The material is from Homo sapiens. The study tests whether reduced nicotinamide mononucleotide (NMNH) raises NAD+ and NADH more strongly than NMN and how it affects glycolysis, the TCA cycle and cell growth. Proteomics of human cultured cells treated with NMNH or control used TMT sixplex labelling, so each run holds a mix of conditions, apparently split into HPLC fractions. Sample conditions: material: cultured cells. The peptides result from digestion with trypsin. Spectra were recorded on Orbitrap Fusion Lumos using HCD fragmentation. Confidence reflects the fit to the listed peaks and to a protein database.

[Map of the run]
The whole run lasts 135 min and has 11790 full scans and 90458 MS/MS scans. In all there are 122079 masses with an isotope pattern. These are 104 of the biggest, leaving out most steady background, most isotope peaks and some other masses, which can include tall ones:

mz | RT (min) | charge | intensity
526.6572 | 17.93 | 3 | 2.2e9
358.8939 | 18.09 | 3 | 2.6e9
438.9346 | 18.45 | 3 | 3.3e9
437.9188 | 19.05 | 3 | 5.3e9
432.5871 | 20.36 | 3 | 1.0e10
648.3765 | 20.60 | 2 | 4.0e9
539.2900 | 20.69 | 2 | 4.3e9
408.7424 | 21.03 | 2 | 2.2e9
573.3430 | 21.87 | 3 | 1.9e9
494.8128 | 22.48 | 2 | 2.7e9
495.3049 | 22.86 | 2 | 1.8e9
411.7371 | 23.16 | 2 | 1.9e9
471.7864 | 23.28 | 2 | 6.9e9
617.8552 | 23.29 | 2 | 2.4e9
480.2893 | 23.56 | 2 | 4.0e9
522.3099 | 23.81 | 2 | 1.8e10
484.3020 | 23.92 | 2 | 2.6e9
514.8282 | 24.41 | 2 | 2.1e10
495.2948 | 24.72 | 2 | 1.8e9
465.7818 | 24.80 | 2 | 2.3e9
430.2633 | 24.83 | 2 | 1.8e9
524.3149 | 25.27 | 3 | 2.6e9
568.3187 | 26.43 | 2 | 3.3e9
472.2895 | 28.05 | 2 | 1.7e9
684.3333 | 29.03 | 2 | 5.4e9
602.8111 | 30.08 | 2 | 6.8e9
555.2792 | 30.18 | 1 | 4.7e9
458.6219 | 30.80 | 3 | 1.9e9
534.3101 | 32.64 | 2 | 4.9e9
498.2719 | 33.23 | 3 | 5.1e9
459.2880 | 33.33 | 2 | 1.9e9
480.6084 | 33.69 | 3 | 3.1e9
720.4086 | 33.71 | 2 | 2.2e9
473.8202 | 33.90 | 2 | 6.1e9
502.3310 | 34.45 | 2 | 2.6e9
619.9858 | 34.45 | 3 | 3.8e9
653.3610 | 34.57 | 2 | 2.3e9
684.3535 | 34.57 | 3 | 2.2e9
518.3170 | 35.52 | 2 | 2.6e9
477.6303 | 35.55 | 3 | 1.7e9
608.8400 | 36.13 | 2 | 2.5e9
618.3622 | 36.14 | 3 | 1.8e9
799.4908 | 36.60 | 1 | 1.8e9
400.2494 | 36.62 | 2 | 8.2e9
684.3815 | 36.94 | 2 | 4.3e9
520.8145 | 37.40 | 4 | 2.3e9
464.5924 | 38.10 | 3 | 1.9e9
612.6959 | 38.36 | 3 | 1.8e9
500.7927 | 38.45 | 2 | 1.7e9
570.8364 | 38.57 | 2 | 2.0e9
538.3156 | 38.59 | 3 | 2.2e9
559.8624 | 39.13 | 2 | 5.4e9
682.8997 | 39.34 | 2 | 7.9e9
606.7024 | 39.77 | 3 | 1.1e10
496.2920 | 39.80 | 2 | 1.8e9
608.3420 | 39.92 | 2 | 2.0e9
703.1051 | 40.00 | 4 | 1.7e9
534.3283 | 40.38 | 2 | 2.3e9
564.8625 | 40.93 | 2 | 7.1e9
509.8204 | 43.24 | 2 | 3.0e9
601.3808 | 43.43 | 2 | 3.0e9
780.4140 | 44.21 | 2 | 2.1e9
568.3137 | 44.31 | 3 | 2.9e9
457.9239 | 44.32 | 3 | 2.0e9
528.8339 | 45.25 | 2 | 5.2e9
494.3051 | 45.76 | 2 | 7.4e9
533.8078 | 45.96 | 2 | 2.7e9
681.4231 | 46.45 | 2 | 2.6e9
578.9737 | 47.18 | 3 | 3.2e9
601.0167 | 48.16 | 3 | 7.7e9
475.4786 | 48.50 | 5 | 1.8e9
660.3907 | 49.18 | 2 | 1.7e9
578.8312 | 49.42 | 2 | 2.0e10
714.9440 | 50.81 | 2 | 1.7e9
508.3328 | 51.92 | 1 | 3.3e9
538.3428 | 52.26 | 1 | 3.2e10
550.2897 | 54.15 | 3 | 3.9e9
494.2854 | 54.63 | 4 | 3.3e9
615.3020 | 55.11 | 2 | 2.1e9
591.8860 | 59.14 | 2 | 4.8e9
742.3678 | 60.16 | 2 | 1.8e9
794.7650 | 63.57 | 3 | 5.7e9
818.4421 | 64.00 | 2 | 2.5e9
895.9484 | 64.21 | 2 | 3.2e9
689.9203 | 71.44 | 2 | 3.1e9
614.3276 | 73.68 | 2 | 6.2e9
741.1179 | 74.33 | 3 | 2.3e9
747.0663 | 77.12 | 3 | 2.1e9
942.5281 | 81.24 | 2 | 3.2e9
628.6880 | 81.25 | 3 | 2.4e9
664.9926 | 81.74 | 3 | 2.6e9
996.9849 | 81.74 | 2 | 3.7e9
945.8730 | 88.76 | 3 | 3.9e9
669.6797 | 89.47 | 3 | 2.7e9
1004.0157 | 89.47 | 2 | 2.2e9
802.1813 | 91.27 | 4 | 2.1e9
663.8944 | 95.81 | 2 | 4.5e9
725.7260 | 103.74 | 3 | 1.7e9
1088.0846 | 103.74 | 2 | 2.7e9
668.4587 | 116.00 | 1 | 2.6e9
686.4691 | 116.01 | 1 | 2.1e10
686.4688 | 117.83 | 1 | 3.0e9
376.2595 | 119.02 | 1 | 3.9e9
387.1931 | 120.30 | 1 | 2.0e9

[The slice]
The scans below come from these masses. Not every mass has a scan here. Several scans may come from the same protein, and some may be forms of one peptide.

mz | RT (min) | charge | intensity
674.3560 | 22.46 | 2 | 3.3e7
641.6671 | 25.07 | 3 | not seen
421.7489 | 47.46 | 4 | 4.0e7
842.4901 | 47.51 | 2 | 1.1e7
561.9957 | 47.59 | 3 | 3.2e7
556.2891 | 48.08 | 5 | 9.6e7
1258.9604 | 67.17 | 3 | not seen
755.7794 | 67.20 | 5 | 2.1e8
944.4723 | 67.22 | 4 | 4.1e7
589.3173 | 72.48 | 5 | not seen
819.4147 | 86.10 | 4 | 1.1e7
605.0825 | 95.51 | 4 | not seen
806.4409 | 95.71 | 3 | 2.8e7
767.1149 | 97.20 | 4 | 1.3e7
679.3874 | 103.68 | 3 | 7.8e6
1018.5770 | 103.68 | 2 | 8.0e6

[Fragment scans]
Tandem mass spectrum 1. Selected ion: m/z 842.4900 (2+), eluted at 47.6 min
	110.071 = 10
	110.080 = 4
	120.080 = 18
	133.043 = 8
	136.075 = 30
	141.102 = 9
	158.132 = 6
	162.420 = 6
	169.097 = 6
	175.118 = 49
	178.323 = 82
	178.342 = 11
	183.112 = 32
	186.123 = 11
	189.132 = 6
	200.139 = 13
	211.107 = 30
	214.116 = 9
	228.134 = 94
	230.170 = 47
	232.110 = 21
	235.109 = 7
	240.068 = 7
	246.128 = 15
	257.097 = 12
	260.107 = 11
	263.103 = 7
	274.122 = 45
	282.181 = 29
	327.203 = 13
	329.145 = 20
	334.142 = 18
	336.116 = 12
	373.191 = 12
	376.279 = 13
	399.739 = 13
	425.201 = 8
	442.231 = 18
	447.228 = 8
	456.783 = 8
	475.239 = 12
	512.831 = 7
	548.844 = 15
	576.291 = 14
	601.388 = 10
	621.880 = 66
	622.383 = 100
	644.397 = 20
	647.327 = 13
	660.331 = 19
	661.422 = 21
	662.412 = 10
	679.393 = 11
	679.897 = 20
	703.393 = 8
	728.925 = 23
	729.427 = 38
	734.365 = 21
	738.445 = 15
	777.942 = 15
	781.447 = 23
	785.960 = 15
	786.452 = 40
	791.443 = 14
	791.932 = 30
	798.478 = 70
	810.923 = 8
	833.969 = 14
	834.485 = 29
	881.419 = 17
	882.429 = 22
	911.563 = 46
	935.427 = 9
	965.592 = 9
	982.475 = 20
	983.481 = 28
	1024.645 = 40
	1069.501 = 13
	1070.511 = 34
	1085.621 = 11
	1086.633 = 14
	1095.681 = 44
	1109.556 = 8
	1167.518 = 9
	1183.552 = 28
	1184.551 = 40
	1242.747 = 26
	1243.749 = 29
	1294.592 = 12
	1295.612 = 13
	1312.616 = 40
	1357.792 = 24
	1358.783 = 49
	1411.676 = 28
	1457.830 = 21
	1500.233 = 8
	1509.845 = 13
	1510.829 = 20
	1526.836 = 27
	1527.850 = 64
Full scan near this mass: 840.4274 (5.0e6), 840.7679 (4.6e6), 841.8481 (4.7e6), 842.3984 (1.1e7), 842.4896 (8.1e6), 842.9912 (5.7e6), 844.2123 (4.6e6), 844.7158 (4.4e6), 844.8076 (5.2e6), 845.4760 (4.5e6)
Interpreted peaks:
| m/z | ion |
|---|---|
| 622.38 | y8²⁺+i |
| 228.13 | b2 |
| 798.48 | y4 |
| 621.88 | y8²⁺ |
| 175.12 | y1 |
| 230.17 | intact tag |
| 911.56 | y5 |
| 1095.68 | y7 |
| 1024.65 | y6 |
| 729.43 | y10²⁺+i |
| 211.11 | b2-NH3 |
| 1243.75 | y8+i |
| 1242.75 | y8 |
| 1357.79 | y9 |
| 781.45 | y4-NH3 |
| 728.93 | y10²⁺ |
| 661.42 | y3 |
| 644.40 | y3-NH3 |
| 329.15 | int NVD |
| 660.33 | b6 |
| 442.23 | b4 |
| 334.14 | int DFA |
| 120.08 | F immonium |
| 785.96 | y11²⁺ |
| 833.97 | prec-NH3²⁺ |
| 200.14 | a2 |
| 1509.85 | b11 |
| 327.20 | b3 |
| 679.39 | y9²⁺ |
| 110.07 | H immonium |
| 425.20 | b4-NH3 |
| 512.83 | y6²⁺ |
What it could be:
1) LNVDFALIHK(tmt)ER (0.99)

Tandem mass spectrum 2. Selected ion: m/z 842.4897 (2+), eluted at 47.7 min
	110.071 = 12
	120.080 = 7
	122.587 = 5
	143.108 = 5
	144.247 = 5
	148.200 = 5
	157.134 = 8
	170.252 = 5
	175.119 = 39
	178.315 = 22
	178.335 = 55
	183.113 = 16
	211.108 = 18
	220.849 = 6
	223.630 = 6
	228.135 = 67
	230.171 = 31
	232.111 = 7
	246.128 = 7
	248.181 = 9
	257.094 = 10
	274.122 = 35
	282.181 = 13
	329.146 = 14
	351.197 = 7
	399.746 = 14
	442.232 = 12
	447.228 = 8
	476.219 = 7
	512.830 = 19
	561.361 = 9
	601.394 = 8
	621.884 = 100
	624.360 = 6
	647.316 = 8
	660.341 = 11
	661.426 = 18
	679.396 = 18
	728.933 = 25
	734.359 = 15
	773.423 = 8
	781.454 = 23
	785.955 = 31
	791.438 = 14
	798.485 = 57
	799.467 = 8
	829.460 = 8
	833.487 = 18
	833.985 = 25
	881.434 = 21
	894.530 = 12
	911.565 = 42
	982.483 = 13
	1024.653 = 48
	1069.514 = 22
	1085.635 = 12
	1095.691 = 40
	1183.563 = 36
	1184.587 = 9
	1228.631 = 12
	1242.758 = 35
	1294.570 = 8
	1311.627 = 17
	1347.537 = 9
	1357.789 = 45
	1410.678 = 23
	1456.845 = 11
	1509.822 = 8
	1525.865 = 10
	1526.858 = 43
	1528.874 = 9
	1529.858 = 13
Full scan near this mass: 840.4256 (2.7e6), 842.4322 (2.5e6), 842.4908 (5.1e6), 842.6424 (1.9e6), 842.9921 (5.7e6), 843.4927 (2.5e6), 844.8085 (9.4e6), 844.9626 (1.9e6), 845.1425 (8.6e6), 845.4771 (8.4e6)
Same precursor as scan 1 and at about the same time. Recurring here: scan 1's y6²⁺, y7, y8, y8²⁺, y9, y9²⁺, y10²⁺ and y11²⁺.
Interpreted peaks:
| m/z | ion |
|---|---|
| 621.88 | y8²⁺ |
| 228.14 | b2 |
| 798.49 | y4 |
| 1024.65 | y6 |
| 1357.79 | y9 |
| 911.57 | y5 |
| 1095.69 | y7 |
| 175.12 | y1 |
| 1242.76 | y8 |
| 785.96 | y11²⁺ |
| 230.17 | intact tag |
| 728.93 | y10²⁺ |
| 833.99 | prec-NH3²⁺ |
| 781.45 | y4-NH3 |
| 512.83 | y6²⁺ |
| 679.40 | y9²⁺ |
| 211.11 | b2-NH3 |
| 661.43 | y3 |
| 833.49 | prec-H2O²⁺ |
| 329.15 | int NVD |
| 110.07 | H immonium |
| 442.23 | b4 |
| 1456.85 | y10 |
| 660.34 | b6 |
| 773.42 | b7 |
| 447.23 | int DFAL |
| 120.08 | F immonium |
| 476.22 | int NVDF |
What it could be:
1) LNVDFALIHK(tmt)ER (0.99)

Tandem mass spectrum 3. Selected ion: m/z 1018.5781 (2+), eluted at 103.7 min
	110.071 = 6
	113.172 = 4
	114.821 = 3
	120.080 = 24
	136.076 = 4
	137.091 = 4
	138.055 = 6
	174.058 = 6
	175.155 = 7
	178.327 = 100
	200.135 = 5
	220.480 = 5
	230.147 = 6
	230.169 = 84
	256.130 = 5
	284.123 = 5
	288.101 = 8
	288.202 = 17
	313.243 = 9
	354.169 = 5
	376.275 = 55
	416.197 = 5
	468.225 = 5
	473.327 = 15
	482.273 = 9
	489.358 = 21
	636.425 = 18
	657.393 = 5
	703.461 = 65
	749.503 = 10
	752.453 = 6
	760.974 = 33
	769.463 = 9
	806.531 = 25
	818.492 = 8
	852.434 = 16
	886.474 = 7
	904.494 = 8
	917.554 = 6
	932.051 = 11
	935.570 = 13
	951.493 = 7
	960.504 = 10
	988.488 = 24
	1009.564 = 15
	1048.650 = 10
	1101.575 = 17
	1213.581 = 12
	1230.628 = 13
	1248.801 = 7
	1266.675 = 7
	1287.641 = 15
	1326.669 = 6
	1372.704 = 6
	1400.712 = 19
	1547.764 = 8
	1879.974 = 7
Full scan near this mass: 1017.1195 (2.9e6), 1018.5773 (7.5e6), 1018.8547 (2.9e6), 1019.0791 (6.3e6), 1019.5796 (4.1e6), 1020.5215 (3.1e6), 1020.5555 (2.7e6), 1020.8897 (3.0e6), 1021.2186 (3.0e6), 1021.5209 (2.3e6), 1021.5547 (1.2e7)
Interpreted peaks:
| m/z | ion |
|---|---|
| 230.17 | intact tag |
| 703.46 | y8²⁺ |
| 376.28 | y1 |
| 760.97 | y9²⁺ |
| 806.53 | y5 |
| 988.49 | b6 |
| 120.08 | F immonium |
| 489.36 | y2 |
| 1400.71 | b10 |
| 636.43 | y3 |
| 1101.58 | b7 |
| 1287.64 | b9 |
| 1009.56 | prec-H2O²⁺ |
| 1230.63 | b8 |
| 935.57 | y6 |
| 1213.58 | b8-NH3 |
| 932.05 | y12²⁺ |
| 960.50 | a6 |
| 1048.65 | y7 |
| 749.50 | y4 |
| 288.10 | b2 |
| 818.49 | y10²⁺ |
| 917.55 | y6-H2O |
| 752.45 | y9-NH3²⁺ |
| 174.06 | b1 |
What it could be:
1) (ac)-MNIDDK(tmt)LEGLFLK(tmt) (0.99)

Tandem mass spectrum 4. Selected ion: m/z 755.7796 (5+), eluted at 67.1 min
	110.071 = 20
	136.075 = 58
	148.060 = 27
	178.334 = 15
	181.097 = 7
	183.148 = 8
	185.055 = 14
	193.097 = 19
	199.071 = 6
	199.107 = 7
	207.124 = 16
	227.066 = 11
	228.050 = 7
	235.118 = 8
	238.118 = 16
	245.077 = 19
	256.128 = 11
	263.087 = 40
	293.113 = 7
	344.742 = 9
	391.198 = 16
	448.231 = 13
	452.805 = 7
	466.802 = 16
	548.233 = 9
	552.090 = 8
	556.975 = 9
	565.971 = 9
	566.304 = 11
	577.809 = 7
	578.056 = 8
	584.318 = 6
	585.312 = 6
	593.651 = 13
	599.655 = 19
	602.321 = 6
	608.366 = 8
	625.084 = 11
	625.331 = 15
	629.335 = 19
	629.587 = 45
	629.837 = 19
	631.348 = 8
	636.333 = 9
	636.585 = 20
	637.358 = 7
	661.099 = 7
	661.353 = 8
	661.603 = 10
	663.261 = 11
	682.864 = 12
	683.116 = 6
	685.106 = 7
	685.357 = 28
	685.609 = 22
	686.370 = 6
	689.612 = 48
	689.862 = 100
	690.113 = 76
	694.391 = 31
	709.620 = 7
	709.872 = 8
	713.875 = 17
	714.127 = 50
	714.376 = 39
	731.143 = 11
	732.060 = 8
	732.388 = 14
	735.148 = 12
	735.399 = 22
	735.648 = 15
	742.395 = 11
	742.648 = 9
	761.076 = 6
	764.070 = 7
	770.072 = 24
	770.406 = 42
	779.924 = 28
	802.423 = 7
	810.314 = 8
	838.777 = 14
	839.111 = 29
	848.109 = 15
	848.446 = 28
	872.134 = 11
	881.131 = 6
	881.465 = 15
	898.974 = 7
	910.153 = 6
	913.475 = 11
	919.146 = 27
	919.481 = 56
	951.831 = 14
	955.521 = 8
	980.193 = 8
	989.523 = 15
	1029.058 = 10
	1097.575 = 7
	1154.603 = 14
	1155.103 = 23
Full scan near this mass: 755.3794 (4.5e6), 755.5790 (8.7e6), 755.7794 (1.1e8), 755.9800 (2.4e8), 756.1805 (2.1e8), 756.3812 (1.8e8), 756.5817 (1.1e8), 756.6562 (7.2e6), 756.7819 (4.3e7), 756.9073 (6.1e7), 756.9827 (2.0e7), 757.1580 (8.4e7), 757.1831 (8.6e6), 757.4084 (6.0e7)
Interpreted peaks:
| m/z | ion |
|---|---|
| 136.08 | Y immonium |
| 919.48 | b20³⁺+i |
| 770.41 | b16³⁺+i |
| 263.09 | y2 |
| 694.39 | b8²⁺ |
| 779.92 | b10²⁺ |
| 848.45 | b11²⁺ |
| 148.06 | y1 |
| 919.15 | b20³⁺ |
| 770.07 | b16³⁺ |
| 1155.10 | b16²⁺+i |
| 110.07 | H immonium |
| 245.08 | y2-H2O |
| 599.66 | b12³⁺ |
| 238.12 | int PTG-H2O |
| 466.80 | b4²⁺ |
| 848.11 | b18³⁺ |
| 881.47 | b19³⁺+i |
| 1154.60 | b16²⁺ |
| 448.23 | int NPHV |
| 566.30 | b11³⁺+i |
| 663.26 | int PTGYED |
| 256.13 | int PTG |
| 1029.06 | b14²⁺ |
| 344.74 | b2²⁺ |
| 565.97 | b11³⁺ |
| 548.23 | int PTGYE |
| 732.06 | b15³⁺ |
| 810.31 | y7 |
| 955.52 | b13²⁺ |
| 608.37 | b6²⁺ |
| 802.42 | b17³⁺ |
| 1097.58 | b15²⁺ |
| 898.97 | b12²⁺ |
| 881.13 | b19³⁺ |
| 686.37 | b14³⁺ |
What it could be:
1) (tmt)-TK(tmt)PFPWGDGNHTLFHNPHVNPLPTGYEDE (0.99)

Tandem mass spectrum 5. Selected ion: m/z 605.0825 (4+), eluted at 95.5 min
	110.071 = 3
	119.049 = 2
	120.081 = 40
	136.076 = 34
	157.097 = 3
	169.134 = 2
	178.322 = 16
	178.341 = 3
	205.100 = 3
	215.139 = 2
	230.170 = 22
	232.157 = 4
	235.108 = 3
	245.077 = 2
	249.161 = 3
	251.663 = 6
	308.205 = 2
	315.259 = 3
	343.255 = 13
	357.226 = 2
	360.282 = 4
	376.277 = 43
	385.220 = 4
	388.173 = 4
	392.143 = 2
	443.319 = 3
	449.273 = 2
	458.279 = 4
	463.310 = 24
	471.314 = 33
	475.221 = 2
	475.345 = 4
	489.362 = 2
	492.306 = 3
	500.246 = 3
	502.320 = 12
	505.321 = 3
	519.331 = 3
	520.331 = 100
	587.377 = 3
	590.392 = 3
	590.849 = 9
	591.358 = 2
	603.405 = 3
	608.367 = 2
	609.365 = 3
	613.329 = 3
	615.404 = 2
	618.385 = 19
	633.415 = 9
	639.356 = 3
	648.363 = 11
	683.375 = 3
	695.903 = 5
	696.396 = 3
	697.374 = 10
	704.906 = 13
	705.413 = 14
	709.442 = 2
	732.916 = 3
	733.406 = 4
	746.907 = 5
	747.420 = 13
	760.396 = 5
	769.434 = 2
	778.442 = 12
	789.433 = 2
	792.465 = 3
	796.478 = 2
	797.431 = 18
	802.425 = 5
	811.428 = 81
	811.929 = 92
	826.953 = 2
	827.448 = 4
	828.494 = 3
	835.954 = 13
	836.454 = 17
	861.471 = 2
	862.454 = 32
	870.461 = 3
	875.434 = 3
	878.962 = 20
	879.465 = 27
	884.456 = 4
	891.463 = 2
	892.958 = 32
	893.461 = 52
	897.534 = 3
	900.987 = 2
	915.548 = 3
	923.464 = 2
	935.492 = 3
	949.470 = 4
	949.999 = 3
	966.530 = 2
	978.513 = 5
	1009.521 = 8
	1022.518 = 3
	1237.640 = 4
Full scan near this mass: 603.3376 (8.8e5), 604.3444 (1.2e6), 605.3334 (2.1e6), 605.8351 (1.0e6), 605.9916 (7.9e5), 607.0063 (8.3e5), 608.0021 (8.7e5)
Interpreted peaks:
| m/z | ion |
|---|---|
| 520.33 | y3 |
| 811.93 | b11²⁺+i |
| 811.43 | b11²⁺ |
| 893.46 | b12²⁺+i |
| 376.28 | y1 |
| 120.08 | F immonium |
| 136.08 | Y immonium |
| 471.31 | b2 |
| 862.45 | b5 |
| 892.96 | b12²⁺ |
| 463.31 | y2 |
| 230.17 | intact tag |
| 618.39 | b3 |
| 836.45 | y12²⁺+i |
| 705.41 | y10²⁺+i |
| 704.91 | y10²⁺ |
| 343.26 | b1 |
| 835.95 | y12²⁺ |
| 747.42 | b4 |
| 778.44 | y11²⁺ |
| 502.32 | y3-H2O |
| 648.36 | y9²⁺ |
| 697.37 | b9²⁺ |
| 633.42 | y4 |
| 590.85 | y8²⁺ |
| 1009.52 | b6 |
| 251.66 | y3-H2O²⁺ |
| 746.91 | b10²⁺ |
| 802.43 | b11-H2O²⁺ |
| 695.90 | y10-H2O²⁺ |
| 232.16 | y2²⁺ |
| 385.22 | int IDR |
| 827.45 | y12-NH3²⁺ |
| 1237.64 | b8 |
| 590.39 | a3 |
| 500.25 | int DRVE |
| 696.40 | y10-NH3²⁺ |
| 639.36 | y9-H2O²⁺ |
| 315.26 | a1 |
| 443.32 | a2 |
| 891.46 | y13-H2O²⁺ |
| 615.40 | y4-H2O |
| 826.95 | y12-H2O²⁺ |
| 769.43 | y11-H2O²⁺ |
| 245.08 | int ED |
| 796.48 | y5 |
| 392.14 | int FED |
| 308.21 | y4-H2O²⁺ |
What it could be:
1) (tmt)-LQFEDFIDRVEYLGSK(tmt) (0.99)

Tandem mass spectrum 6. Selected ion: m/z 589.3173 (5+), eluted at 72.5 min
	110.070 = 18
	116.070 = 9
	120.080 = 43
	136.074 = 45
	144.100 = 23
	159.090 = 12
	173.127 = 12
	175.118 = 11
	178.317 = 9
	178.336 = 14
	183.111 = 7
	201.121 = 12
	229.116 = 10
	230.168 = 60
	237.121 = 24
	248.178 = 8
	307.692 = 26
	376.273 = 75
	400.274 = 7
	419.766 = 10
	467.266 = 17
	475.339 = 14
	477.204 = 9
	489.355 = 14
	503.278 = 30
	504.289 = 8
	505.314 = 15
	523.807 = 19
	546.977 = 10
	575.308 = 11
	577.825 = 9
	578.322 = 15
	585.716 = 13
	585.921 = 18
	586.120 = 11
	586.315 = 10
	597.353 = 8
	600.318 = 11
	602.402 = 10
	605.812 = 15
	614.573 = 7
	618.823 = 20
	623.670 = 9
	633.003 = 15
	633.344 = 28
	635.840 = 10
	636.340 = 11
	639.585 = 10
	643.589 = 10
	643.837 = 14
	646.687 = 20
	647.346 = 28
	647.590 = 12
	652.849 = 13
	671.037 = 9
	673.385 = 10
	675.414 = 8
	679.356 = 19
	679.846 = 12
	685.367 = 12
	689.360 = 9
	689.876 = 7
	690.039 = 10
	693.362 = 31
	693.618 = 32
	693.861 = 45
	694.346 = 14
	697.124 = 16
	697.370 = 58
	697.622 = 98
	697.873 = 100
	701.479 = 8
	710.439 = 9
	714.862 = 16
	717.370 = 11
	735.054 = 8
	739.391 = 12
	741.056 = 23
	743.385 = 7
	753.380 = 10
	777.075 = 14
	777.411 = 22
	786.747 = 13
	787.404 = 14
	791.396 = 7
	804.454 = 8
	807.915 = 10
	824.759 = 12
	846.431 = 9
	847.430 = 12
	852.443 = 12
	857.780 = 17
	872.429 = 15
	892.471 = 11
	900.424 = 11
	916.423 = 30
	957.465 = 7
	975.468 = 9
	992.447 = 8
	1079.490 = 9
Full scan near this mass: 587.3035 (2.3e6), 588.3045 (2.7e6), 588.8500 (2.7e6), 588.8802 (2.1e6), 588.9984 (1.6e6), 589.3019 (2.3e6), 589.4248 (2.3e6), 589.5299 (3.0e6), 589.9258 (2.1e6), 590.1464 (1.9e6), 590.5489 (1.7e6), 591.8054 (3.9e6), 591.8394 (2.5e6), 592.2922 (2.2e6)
Interpreted peaks: none made
What it could be: no confident match

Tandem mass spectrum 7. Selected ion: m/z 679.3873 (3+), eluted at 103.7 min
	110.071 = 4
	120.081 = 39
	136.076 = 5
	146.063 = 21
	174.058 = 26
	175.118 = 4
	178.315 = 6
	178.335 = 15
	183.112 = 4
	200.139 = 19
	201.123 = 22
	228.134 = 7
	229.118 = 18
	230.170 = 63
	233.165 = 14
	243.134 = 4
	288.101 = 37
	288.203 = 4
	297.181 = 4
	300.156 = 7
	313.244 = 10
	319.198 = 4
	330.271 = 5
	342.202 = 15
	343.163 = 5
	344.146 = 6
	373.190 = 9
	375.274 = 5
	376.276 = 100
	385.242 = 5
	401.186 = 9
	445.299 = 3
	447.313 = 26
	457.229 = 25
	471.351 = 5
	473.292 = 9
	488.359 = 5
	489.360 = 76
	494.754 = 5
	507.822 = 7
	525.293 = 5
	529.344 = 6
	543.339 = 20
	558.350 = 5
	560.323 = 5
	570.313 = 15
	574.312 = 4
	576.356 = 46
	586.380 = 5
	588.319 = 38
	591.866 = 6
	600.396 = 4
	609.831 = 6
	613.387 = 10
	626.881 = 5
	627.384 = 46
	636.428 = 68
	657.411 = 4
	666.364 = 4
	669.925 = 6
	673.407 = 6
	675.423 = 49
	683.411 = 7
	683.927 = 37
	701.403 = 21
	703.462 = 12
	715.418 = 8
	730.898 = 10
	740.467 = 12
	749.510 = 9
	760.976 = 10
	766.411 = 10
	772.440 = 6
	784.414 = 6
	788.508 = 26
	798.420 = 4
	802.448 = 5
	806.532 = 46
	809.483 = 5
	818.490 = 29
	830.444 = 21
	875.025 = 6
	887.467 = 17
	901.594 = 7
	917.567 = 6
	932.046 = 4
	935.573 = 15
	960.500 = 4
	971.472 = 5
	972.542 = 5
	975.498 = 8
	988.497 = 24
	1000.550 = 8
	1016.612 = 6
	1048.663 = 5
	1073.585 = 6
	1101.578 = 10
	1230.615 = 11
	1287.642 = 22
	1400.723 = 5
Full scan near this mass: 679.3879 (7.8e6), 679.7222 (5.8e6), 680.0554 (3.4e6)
Same neutral mass as scan 3, at another charge and at about the same time. The peaks in common include scan 3's y4, y5, y6, y7, y8²⁺, y9²⁺, y10²⁺ and y12²⁺.
Interpreted peaks:
| m/z | ion |
|---|---|
| 376.28 | y1 |
| 489.36 | y2 |
| 636.43 | y3 |
| 230.17 | intact tag |
| 806.53 | y5 |
| 120.08 | F immonium |
| 588.32 | int DDK(tmt) |
| 288.10 | b2 |
| 818.49 | y10²⁺ |
| 174.06 | b1 |
| 988.50 | b6 |
| 201.12 | int ID-CO |
| 1287.64 | b9 |
| 701.40 | int IDDK(tmt) |
| 146.06 | a1 |
| 200.14 | int NI-CO |
| 229.12 | int ID |
| 935.57 | y6 |
| 703.46 | y8²⁺ |
| 1230.62 | b8 |
| 760.98 | y9²⁺ |
| 1101.58 | b7 |
| 401.19 | b3 |
| 373.19 | a3 |
| 473.29 | int DK(tmt) |
| 749.51 | y4 |
| 715.42 | int DK(tmt)LE |
| 300.16 | int LEG |
| 228.13 | int NI |
| 344.15 | int IDD |
| 917.57 | y6-H2O |
| 875.03 | y11²⁺ |
| 1073.59 | a7 |
| 1048.66 | y7 |
| 971.47 | b6-NH3 |
| 809.48 | y10-H2O²⁺ |
| 1400.72 | b10 |
| 494.75 | b6²⁺ |
| 471.35 | y2-H2O |
| 343.16 | int NID |
| 586.38 | int DK(tmt)L |
| 657.41 | int K(tmt)LEG |
| 243.13 | int LE |
| 960.50 | a6 |
| 932.05 | y12²⁺ |
| 445.30 | int DK(tmt)-CO |
What it could be:
1) (ac)-MNIDDK(tmt)LEGLFLK(tmt) (0.99)

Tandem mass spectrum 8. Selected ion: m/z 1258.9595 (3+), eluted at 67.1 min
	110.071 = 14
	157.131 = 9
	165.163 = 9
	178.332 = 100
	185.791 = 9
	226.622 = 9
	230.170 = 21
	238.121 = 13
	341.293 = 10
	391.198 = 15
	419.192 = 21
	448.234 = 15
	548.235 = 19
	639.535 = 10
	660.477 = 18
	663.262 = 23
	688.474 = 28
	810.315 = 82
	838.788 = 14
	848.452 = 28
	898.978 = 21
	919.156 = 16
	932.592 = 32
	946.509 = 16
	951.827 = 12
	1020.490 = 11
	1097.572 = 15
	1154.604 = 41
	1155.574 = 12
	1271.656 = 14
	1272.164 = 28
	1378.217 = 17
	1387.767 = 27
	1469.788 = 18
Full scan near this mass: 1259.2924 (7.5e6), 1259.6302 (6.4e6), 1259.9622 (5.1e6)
Same neutral mass as scan 4, at another charge and at about the same time. The peaks in common include scan 4's b11²⁺, b12²⁺, b15²⁺, b16²⁺ and y7.
Interpreted peaks:
| m/z | ion |
|---|---|
| 810.32 | y7 |
| 1154.60 | b16²⁺ |
| 932.59 | b4 |
| 848.45 | b11²⁺ |
| 1272.16 | b18²⁺+i |
| 688.47 | b2 |
| 1387.77 | b8 |
| 663.26 | int PTGYED |
| 419.19 | int PTGY |
| 898.98 | b12²⁺ |
| 230.17 | intact tag |
| 548.24 | int PTGYE |
| 660.48 | a2 |
| 1378.22 | b20²⁺ |
| 946.51 | b13-H2O²⁺ |
| 1097.57 | b15²⁺ |
| 1271.66 | b18²⁺ |
| 110.07 | H immonium |
What it could be:
1) (tmt)-TK(tmt)PFPWGDGNHTLFHNPHVNPLPTGYEDE (0.90)

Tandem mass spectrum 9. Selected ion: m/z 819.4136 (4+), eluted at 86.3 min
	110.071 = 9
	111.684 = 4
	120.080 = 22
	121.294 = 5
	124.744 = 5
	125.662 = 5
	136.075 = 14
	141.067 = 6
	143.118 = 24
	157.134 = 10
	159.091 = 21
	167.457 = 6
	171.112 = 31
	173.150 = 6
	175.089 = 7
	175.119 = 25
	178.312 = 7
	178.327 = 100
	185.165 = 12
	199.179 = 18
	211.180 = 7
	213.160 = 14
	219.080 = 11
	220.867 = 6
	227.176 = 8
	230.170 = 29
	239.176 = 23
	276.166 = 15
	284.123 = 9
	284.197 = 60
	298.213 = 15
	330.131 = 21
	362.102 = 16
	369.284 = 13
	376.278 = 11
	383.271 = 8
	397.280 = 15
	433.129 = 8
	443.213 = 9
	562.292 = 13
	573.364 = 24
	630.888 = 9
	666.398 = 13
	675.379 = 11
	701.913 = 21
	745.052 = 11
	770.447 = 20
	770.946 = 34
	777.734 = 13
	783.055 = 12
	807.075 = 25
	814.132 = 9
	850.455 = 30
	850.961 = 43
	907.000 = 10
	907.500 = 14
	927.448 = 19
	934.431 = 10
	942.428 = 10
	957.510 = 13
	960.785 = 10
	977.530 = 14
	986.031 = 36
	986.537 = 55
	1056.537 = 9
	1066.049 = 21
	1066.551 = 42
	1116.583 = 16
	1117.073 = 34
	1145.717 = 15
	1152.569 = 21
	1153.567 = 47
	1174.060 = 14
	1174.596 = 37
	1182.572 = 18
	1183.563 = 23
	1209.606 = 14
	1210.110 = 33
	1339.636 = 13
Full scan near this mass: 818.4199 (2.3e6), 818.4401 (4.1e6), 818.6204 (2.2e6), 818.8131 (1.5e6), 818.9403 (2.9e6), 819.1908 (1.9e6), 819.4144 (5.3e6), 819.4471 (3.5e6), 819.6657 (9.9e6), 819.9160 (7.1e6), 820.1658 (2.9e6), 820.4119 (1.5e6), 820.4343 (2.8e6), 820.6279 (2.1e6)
Interpreted peaks:
| m/z | ion |
|---|---|
| 284.20 | b3 |
| 986.54 | y17²⁺+i |
| 850.96 | y14²⁺+i |
| 1066.55 | y18²⁺+i |
| 986.03 | y17²⁺ |
| 770.95 | y13²⁺+i |
| 1210.11 | y21²⁺+i |
| 171.11 | b2 |
| 850.46 | y14²⁺ |
| 230.17 | intact tag |
| 175.12 | y1 |
| 143.12 | a2 |
| 573.36 | y9²⁺ |
| 1066.05 | y18²⁺ |
| 330.13 | int VDD |
| 701.91 | y12²⁺ |
| 770.45 | y13²⁺ |
| 1116.58 | y19²⁺ |
| 362.10 | int DDM |
| 1145.72 | y9 |
| 298.21 | int AIL |
| 397.28 | b4 |
| 276.17 | y2 |
| 1209.61 | y21²⁺ |
| 907.50 | y15²⁺+i |
| 977.53 | y17-NH3²⁺ |
| 666.40 | y11²⁺ |
| 562.29 | y6 |
| 957.51 | y16²⁺ |
| 369.28 | a4 |
| 783.06 | y20³⁺ |
| 675.38 | y7 |
| 907.00 | y15²⁺ |
| 443.21 | int LVDD |
| 110.07 | H immonium |
What it could be:
1) VAILVDDMADTC(cam)GTIC(cam)HAADK(tmt)LLSAGATR (0.99)

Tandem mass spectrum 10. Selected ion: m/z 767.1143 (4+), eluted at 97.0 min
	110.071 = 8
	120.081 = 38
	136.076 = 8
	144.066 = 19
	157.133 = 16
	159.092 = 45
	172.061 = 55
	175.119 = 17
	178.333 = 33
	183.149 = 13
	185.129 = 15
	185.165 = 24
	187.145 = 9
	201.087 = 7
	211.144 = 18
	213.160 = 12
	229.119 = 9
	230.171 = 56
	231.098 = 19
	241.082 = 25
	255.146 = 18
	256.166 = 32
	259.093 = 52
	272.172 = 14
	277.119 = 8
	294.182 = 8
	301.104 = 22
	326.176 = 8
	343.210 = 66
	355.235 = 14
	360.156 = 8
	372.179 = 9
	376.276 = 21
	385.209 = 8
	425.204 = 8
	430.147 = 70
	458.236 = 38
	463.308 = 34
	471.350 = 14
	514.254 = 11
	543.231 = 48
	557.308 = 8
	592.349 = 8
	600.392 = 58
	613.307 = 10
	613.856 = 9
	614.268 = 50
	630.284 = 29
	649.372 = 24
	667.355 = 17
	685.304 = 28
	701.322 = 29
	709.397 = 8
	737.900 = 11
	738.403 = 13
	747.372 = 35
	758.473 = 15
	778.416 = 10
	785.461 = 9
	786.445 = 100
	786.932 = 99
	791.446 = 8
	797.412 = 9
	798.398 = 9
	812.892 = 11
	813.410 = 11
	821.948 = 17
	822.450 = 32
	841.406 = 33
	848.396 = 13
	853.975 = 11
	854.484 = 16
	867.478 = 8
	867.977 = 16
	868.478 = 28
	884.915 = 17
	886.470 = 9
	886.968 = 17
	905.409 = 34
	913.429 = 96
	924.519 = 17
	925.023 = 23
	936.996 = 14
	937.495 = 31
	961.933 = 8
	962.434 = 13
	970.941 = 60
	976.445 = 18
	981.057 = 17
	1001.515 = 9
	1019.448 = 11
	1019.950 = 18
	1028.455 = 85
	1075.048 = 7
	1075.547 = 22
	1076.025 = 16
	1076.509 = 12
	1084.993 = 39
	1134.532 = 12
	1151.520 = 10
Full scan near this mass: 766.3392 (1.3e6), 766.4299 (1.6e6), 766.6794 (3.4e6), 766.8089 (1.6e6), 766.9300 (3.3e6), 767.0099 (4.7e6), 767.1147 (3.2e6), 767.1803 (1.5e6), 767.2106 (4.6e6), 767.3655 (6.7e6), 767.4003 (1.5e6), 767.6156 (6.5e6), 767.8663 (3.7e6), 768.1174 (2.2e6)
Interpreted peaks: none made
What it could be: none found

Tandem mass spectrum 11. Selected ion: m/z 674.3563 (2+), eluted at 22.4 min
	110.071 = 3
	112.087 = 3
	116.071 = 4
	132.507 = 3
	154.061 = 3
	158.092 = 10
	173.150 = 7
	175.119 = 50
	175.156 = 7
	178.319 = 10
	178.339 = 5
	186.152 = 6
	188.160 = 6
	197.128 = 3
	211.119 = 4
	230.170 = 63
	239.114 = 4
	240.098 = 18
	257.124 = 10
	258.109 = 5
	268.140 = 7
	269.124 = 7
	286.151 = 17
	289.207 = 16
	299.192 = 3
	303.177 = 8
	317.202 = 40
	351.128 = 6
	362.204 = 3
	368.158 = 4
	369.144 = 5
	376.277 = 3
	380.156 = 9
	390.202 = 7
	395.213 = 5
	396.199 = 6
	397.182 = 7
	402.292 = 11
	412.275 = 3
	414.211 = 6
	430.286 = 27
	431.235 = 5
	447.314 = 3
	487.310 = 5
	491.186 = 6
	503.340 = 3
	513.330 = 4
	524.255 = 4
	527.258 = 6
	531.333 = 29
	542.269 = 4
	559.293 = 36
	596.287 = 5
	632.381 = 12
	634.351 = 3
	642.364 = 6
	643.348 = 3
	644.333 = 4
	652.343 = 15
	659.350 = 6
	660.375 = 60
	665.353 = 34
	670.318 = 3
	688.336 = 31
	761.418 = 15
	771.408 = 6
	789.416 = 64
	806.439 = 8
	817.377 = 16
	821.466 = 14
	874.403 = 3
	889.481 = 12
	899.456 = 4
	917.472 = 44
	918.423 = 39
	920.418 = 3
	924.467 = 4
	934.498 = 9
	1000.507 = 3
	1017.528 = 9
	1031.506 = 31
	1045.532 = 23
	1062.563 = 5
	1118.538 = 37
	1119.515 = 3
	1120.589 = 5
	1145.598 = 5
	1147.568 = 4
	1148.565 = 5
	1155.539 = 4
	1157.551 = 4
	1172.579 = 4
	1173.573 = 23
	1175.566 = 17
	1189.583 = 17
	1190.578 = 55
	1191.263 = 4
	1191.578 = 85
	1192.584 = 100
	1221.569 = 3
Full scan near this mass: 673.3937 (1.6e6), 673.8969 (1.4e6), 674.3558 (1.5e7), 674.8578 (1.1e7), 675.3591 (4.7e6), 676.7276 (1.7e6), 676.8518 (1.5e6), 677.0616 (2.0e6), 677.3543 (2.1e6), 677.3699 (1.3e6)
Interpreted peaks:
| m/z | ion |
|---|---|
| 789.42 | b5 |
| 230.17 | intact tag |
| 660.38 | b4 |
| 175.12 | y1 |
| 917.47 | b6 |
| 317.20 | b1 |
| 918.42 | y7 |
| 559.29 | y4 |
| 665.35 | prec-H2O²⁺ |
| 688.34 | y5 |
| 1031.51 | y8 |
| 531.33 | b3 |
| 430.29 | b2 |
| 1045.53 | b7 |
| 240.10 | int EQ-H2O |
| 286.15 | y2-NH3 |
| 817.38 | y6 |
| 289.21 | a1 |
| 761.42 | a5 |
| 632.38 | a4 |
| 889.48 | a6 |
| 402.29 | a2 |
| 158.09 | y1-NH3 |
| 257.12 | int QQ |
| 303.18 | y2 |
| 771.41 | b5-H2O |
| 642.36 | b4-H2O |
| 414.21 | y3-NH3 |
| 258.11 | int EQ |
| 431.24 | y3 |
| 542.27 | y4-NH3 |
| 899.46 | b6-H2O |
| 503.34 | a3 |
| 412.28 | b2-H2O |
| 670.32 | y5-H2O |
| 112.09 | R-NH3 immonium |
What it could be:
1) (tmt)-SLTEEQQQR (0.99)

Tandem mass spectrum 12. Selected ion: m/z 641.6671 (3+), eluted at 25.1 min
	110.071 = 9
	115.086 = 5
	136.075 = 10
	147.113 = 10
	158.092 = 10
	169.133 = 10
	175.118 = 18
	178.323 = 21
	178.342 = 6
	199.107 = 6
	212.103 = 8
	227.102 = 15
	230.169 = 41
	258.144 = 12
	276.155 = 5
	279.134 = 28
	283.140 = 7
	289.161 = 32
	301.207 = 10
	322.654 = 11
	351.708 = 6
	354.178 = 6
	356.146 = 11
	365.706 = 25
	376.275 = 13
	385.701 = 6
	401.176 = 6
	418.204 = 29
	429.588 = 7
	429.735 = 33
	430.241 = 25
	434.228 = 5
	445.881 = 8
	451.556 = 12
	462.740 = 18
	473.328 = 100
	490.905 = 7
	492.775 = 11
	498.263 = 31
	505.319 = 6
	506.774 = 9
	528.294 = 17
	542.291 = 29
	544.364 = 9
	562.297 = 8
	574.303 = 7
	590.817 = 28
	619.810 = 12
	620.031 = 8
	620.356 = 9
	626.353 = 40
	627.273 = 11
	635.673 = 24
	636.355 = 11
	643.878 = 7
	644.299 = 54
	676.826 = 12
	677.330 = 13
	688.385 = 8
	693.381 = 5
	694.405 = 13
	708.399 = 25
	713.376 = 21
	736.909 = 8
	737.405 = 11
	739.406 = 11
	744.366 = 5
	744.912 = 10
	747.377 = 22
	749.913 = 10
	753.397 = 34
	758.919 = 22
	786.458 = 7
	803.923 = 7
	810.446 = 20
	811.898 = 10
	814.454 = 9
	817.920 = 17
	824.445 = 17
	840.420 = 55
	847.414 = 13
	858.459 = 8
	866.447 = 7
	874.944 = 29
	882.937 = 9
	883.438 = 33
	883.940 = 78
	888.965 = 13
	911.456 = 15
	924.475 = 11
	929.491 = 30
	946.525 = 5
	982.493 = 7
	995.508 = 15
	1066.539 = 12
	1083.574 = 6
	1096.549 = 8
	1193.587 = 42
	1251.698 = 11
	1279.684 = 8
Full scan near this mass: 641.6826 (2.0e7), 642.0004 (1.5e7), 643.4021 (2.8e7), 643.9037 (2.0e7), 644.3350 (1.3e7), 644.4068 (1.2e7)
Interpreted peaks:
| m/z | ion |
|---|---|
| 840.42 | y8 |
| 644.30 | y6 |
| 1193.59 | y13 |
| 230.17 | intact tag |
| 753.40 | b14²⁺ |
| 289.16 | y3 |
| 498.26 | b9-NH3²⁺ |
| 418.20 | y4 |
| 542.29 | b10²⁺ |
| 874.94 | b17²⁺ |
| 590.82 | b11²⁺ |
| 365.71 | b5²⁺ |
| 747.38 | y16²⁺ |
| 713.38 | b5-NH3 |
| 175.12 | y1 |
| 462.74 | b8-NH3²⁺ |
| 817.92 | b15²⁺ |
| 911.46 | y9 |
| 995.51 | b9-NH3 |
| 227.10 | int PE |
| 1066.54 | b10-NH3 |
| 924.48 | b8-NH3 |
| 627.27 | y6-NH3 |
| 1251.70 | a12 |
| 356.15 | int PEE |
| 322.65 | y6²⁺ |
| 301.21 | b1 |
| 158.09 | y1-NH3 |
| 811.90 | y17²⁺ |
| 506.77 | b9²⁺ |
| 212.10 | int PGG |
| 1279.68 | b12 |
| 574.30 | b4 |
| 283.14 | int PGGA |
| 982.49 | y10 |
| 199.11 | int PE-CO |
| 354.18 | int PGGAA |
| 1083.57 | b10 |
| 401.18 | y4-NH3 |
| 434.23 | b7-NH3²⁺ |
What it could be:
1) (tmt)-AEGSRPGGAAPVPEEGGR (0.99)

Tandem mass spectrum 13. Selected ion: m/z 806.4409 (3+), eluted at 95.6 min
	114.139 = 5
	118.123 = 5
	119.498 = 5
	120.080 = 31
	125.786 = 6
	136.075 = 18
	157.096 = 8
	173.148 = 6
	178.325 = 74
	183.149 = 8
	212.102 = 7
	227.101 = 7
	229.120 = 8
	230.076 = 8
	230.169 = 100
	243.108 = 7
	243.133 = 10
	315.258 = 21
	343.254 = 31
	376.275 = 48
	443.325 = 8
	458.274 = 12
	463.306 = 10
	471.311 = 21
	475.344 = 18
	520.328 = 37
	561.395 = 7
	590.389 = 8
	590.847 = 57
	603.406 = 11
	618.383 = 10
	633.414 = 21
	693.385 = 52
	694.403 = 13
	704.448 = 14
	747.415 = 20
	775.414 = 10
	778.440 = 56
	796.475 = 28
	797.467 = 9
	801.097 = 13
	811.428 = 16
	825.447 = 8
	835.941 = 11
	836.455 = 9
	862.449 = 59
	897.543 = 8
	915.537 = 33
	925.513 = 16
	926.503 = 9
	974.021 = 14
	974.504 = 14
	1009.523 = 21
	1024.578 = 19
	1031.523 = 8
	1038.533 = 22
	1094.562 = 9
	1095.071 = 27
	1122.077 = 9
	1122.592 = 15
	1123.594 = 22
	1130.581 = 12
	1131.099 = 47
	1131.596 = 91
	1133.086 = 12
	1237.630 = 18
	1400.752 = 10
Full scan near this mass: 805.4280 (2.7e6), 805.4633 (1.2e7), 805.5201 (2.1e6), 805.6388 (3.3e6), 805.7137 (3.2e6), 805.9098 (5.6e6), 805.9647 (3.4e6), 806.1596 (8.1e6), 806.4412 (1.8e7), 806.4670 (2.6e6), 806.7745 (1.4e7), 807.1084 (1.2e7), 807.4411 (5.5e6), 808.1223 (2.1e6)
The same neutral mass as scan 5, at another charge and at about the same time. Recurring here: that scan's y1, y2, y3, y4, y5, y8²⁺, y11²⁺ and y12²⁺.
Interpreted peaks:
| m/z | ion |
|---|---|
| 230.17 | intact tag |
| 862.45 | b5 |
| 590.85 | y8²⁺ |
| 778.44 | y11²⁺ |
| 376.28 | y1 |
| 520.33 | y3 |
| 120.08 | F immonium |
| 343.25 | b1 |
| 796.48 | y5 |
| 1009.52 | b6 |
| 315.26 | a1 |
| 471.31 | b2 |
| 633.41 | y4 |
| 747.42 | b4 |
| 1024.58 | y7 |
| 1237.63 | b8 |
| 136.08 | Y immonium |
| 811.43 | b11²⁺ |
| 925.51 | y6 |
| 1122.59 | b7 |
| 974.02 | y14²⁺ |
| 835.94 | y12²⁺ |
| 618.38 | b3 |
| 463.31 | y2 |
| 590.39 | a3 |
| 229.12 | int ID |
| 443.33 | a2 |
What it could be:
1) (tmt)-LQFEDFIDRVEYLGSK(tmt) (0.99)

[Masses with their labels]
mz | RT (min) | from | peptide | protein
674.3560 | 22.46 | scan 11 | (tmt)-SLTEEQQQR | TIPIN
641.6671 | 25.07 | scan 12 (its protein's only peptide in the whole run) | (tmt)-AEGSRPGGAAPVPEEGGR | RAB34 (rests on one peptide)
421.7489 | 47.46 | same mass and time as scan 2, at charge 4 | LNVDFALIHK(tmt)ER | PRPS1 (or a close relative)
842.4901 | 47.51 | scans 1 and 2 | LNVDFALIHK(tmt)ER | PRPS1 (or a close relative)
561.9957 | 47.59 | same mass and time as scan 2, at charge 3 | LNVDFALIHK(tmt)ER | PRPS1 (or a close relative)
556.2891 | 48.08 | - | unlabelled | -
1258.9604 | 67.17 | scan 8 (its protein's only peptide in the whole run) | (tmt)-TK(tmt)PFPWGDGNHTLFHNPHVNPLPTGYEDE | COX6A1 (rests on one peptide)
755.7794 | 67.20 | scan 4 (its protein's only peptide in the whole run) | (tmt)-TK(tmt)PFPWGDGNHTLFHNPHVNPLPTGYEDE | COX6A1 (rests on one peptide)
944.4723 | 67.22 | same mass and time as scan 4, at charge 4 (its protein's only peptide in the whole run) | (tmt)-TK(tmt)PFPWGDGNHTLFHNPHVNPLPTGYEDE | COX6A1 (rests on one peptide)
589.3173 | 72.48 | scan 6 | unlabelled | -
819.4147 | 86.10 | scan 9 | VAILVDDMADTC(cam)GTIC(cam)HAADK(tmt)LLSAGATR | PRPS1
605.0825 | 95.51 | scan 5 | (tmt)-LQFEDFIDRVEYLGSK(tmt) | TIPIN
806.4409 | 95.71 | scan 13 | (tmt)-LQFEDFIDRVEYLGSK(tmt) | TIPIN
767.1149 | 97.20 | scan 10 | unlabelled | -
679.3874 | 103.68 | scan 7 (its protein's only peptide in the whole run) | (ac)-MNIDDK(tmt)LEGLFLK(tmt) | ZNF148 (rests on one peptide)
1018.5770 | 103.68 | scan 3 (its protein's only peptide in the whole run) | (ac)-MNIDDK(tmt)LEGLFLK(tmt) | ZNF148 (rests on one peptide)

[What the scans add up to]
- Scans 1, 2 and 9: 2 peptides of Ribose-phosphate pyrophosphokinase 1 (PRPS1, P60891). These scans cover residues 185-196 and 215-243 of its 318 residues. 1 of the peptides could also come from a close relative.
- Scans 5, 11 and 13: 2 peptides of TIMELESS-interacting protein (TIPIN, Q9BVW5). These scans cover residues 118-133 and 194-202 of its 301 residues.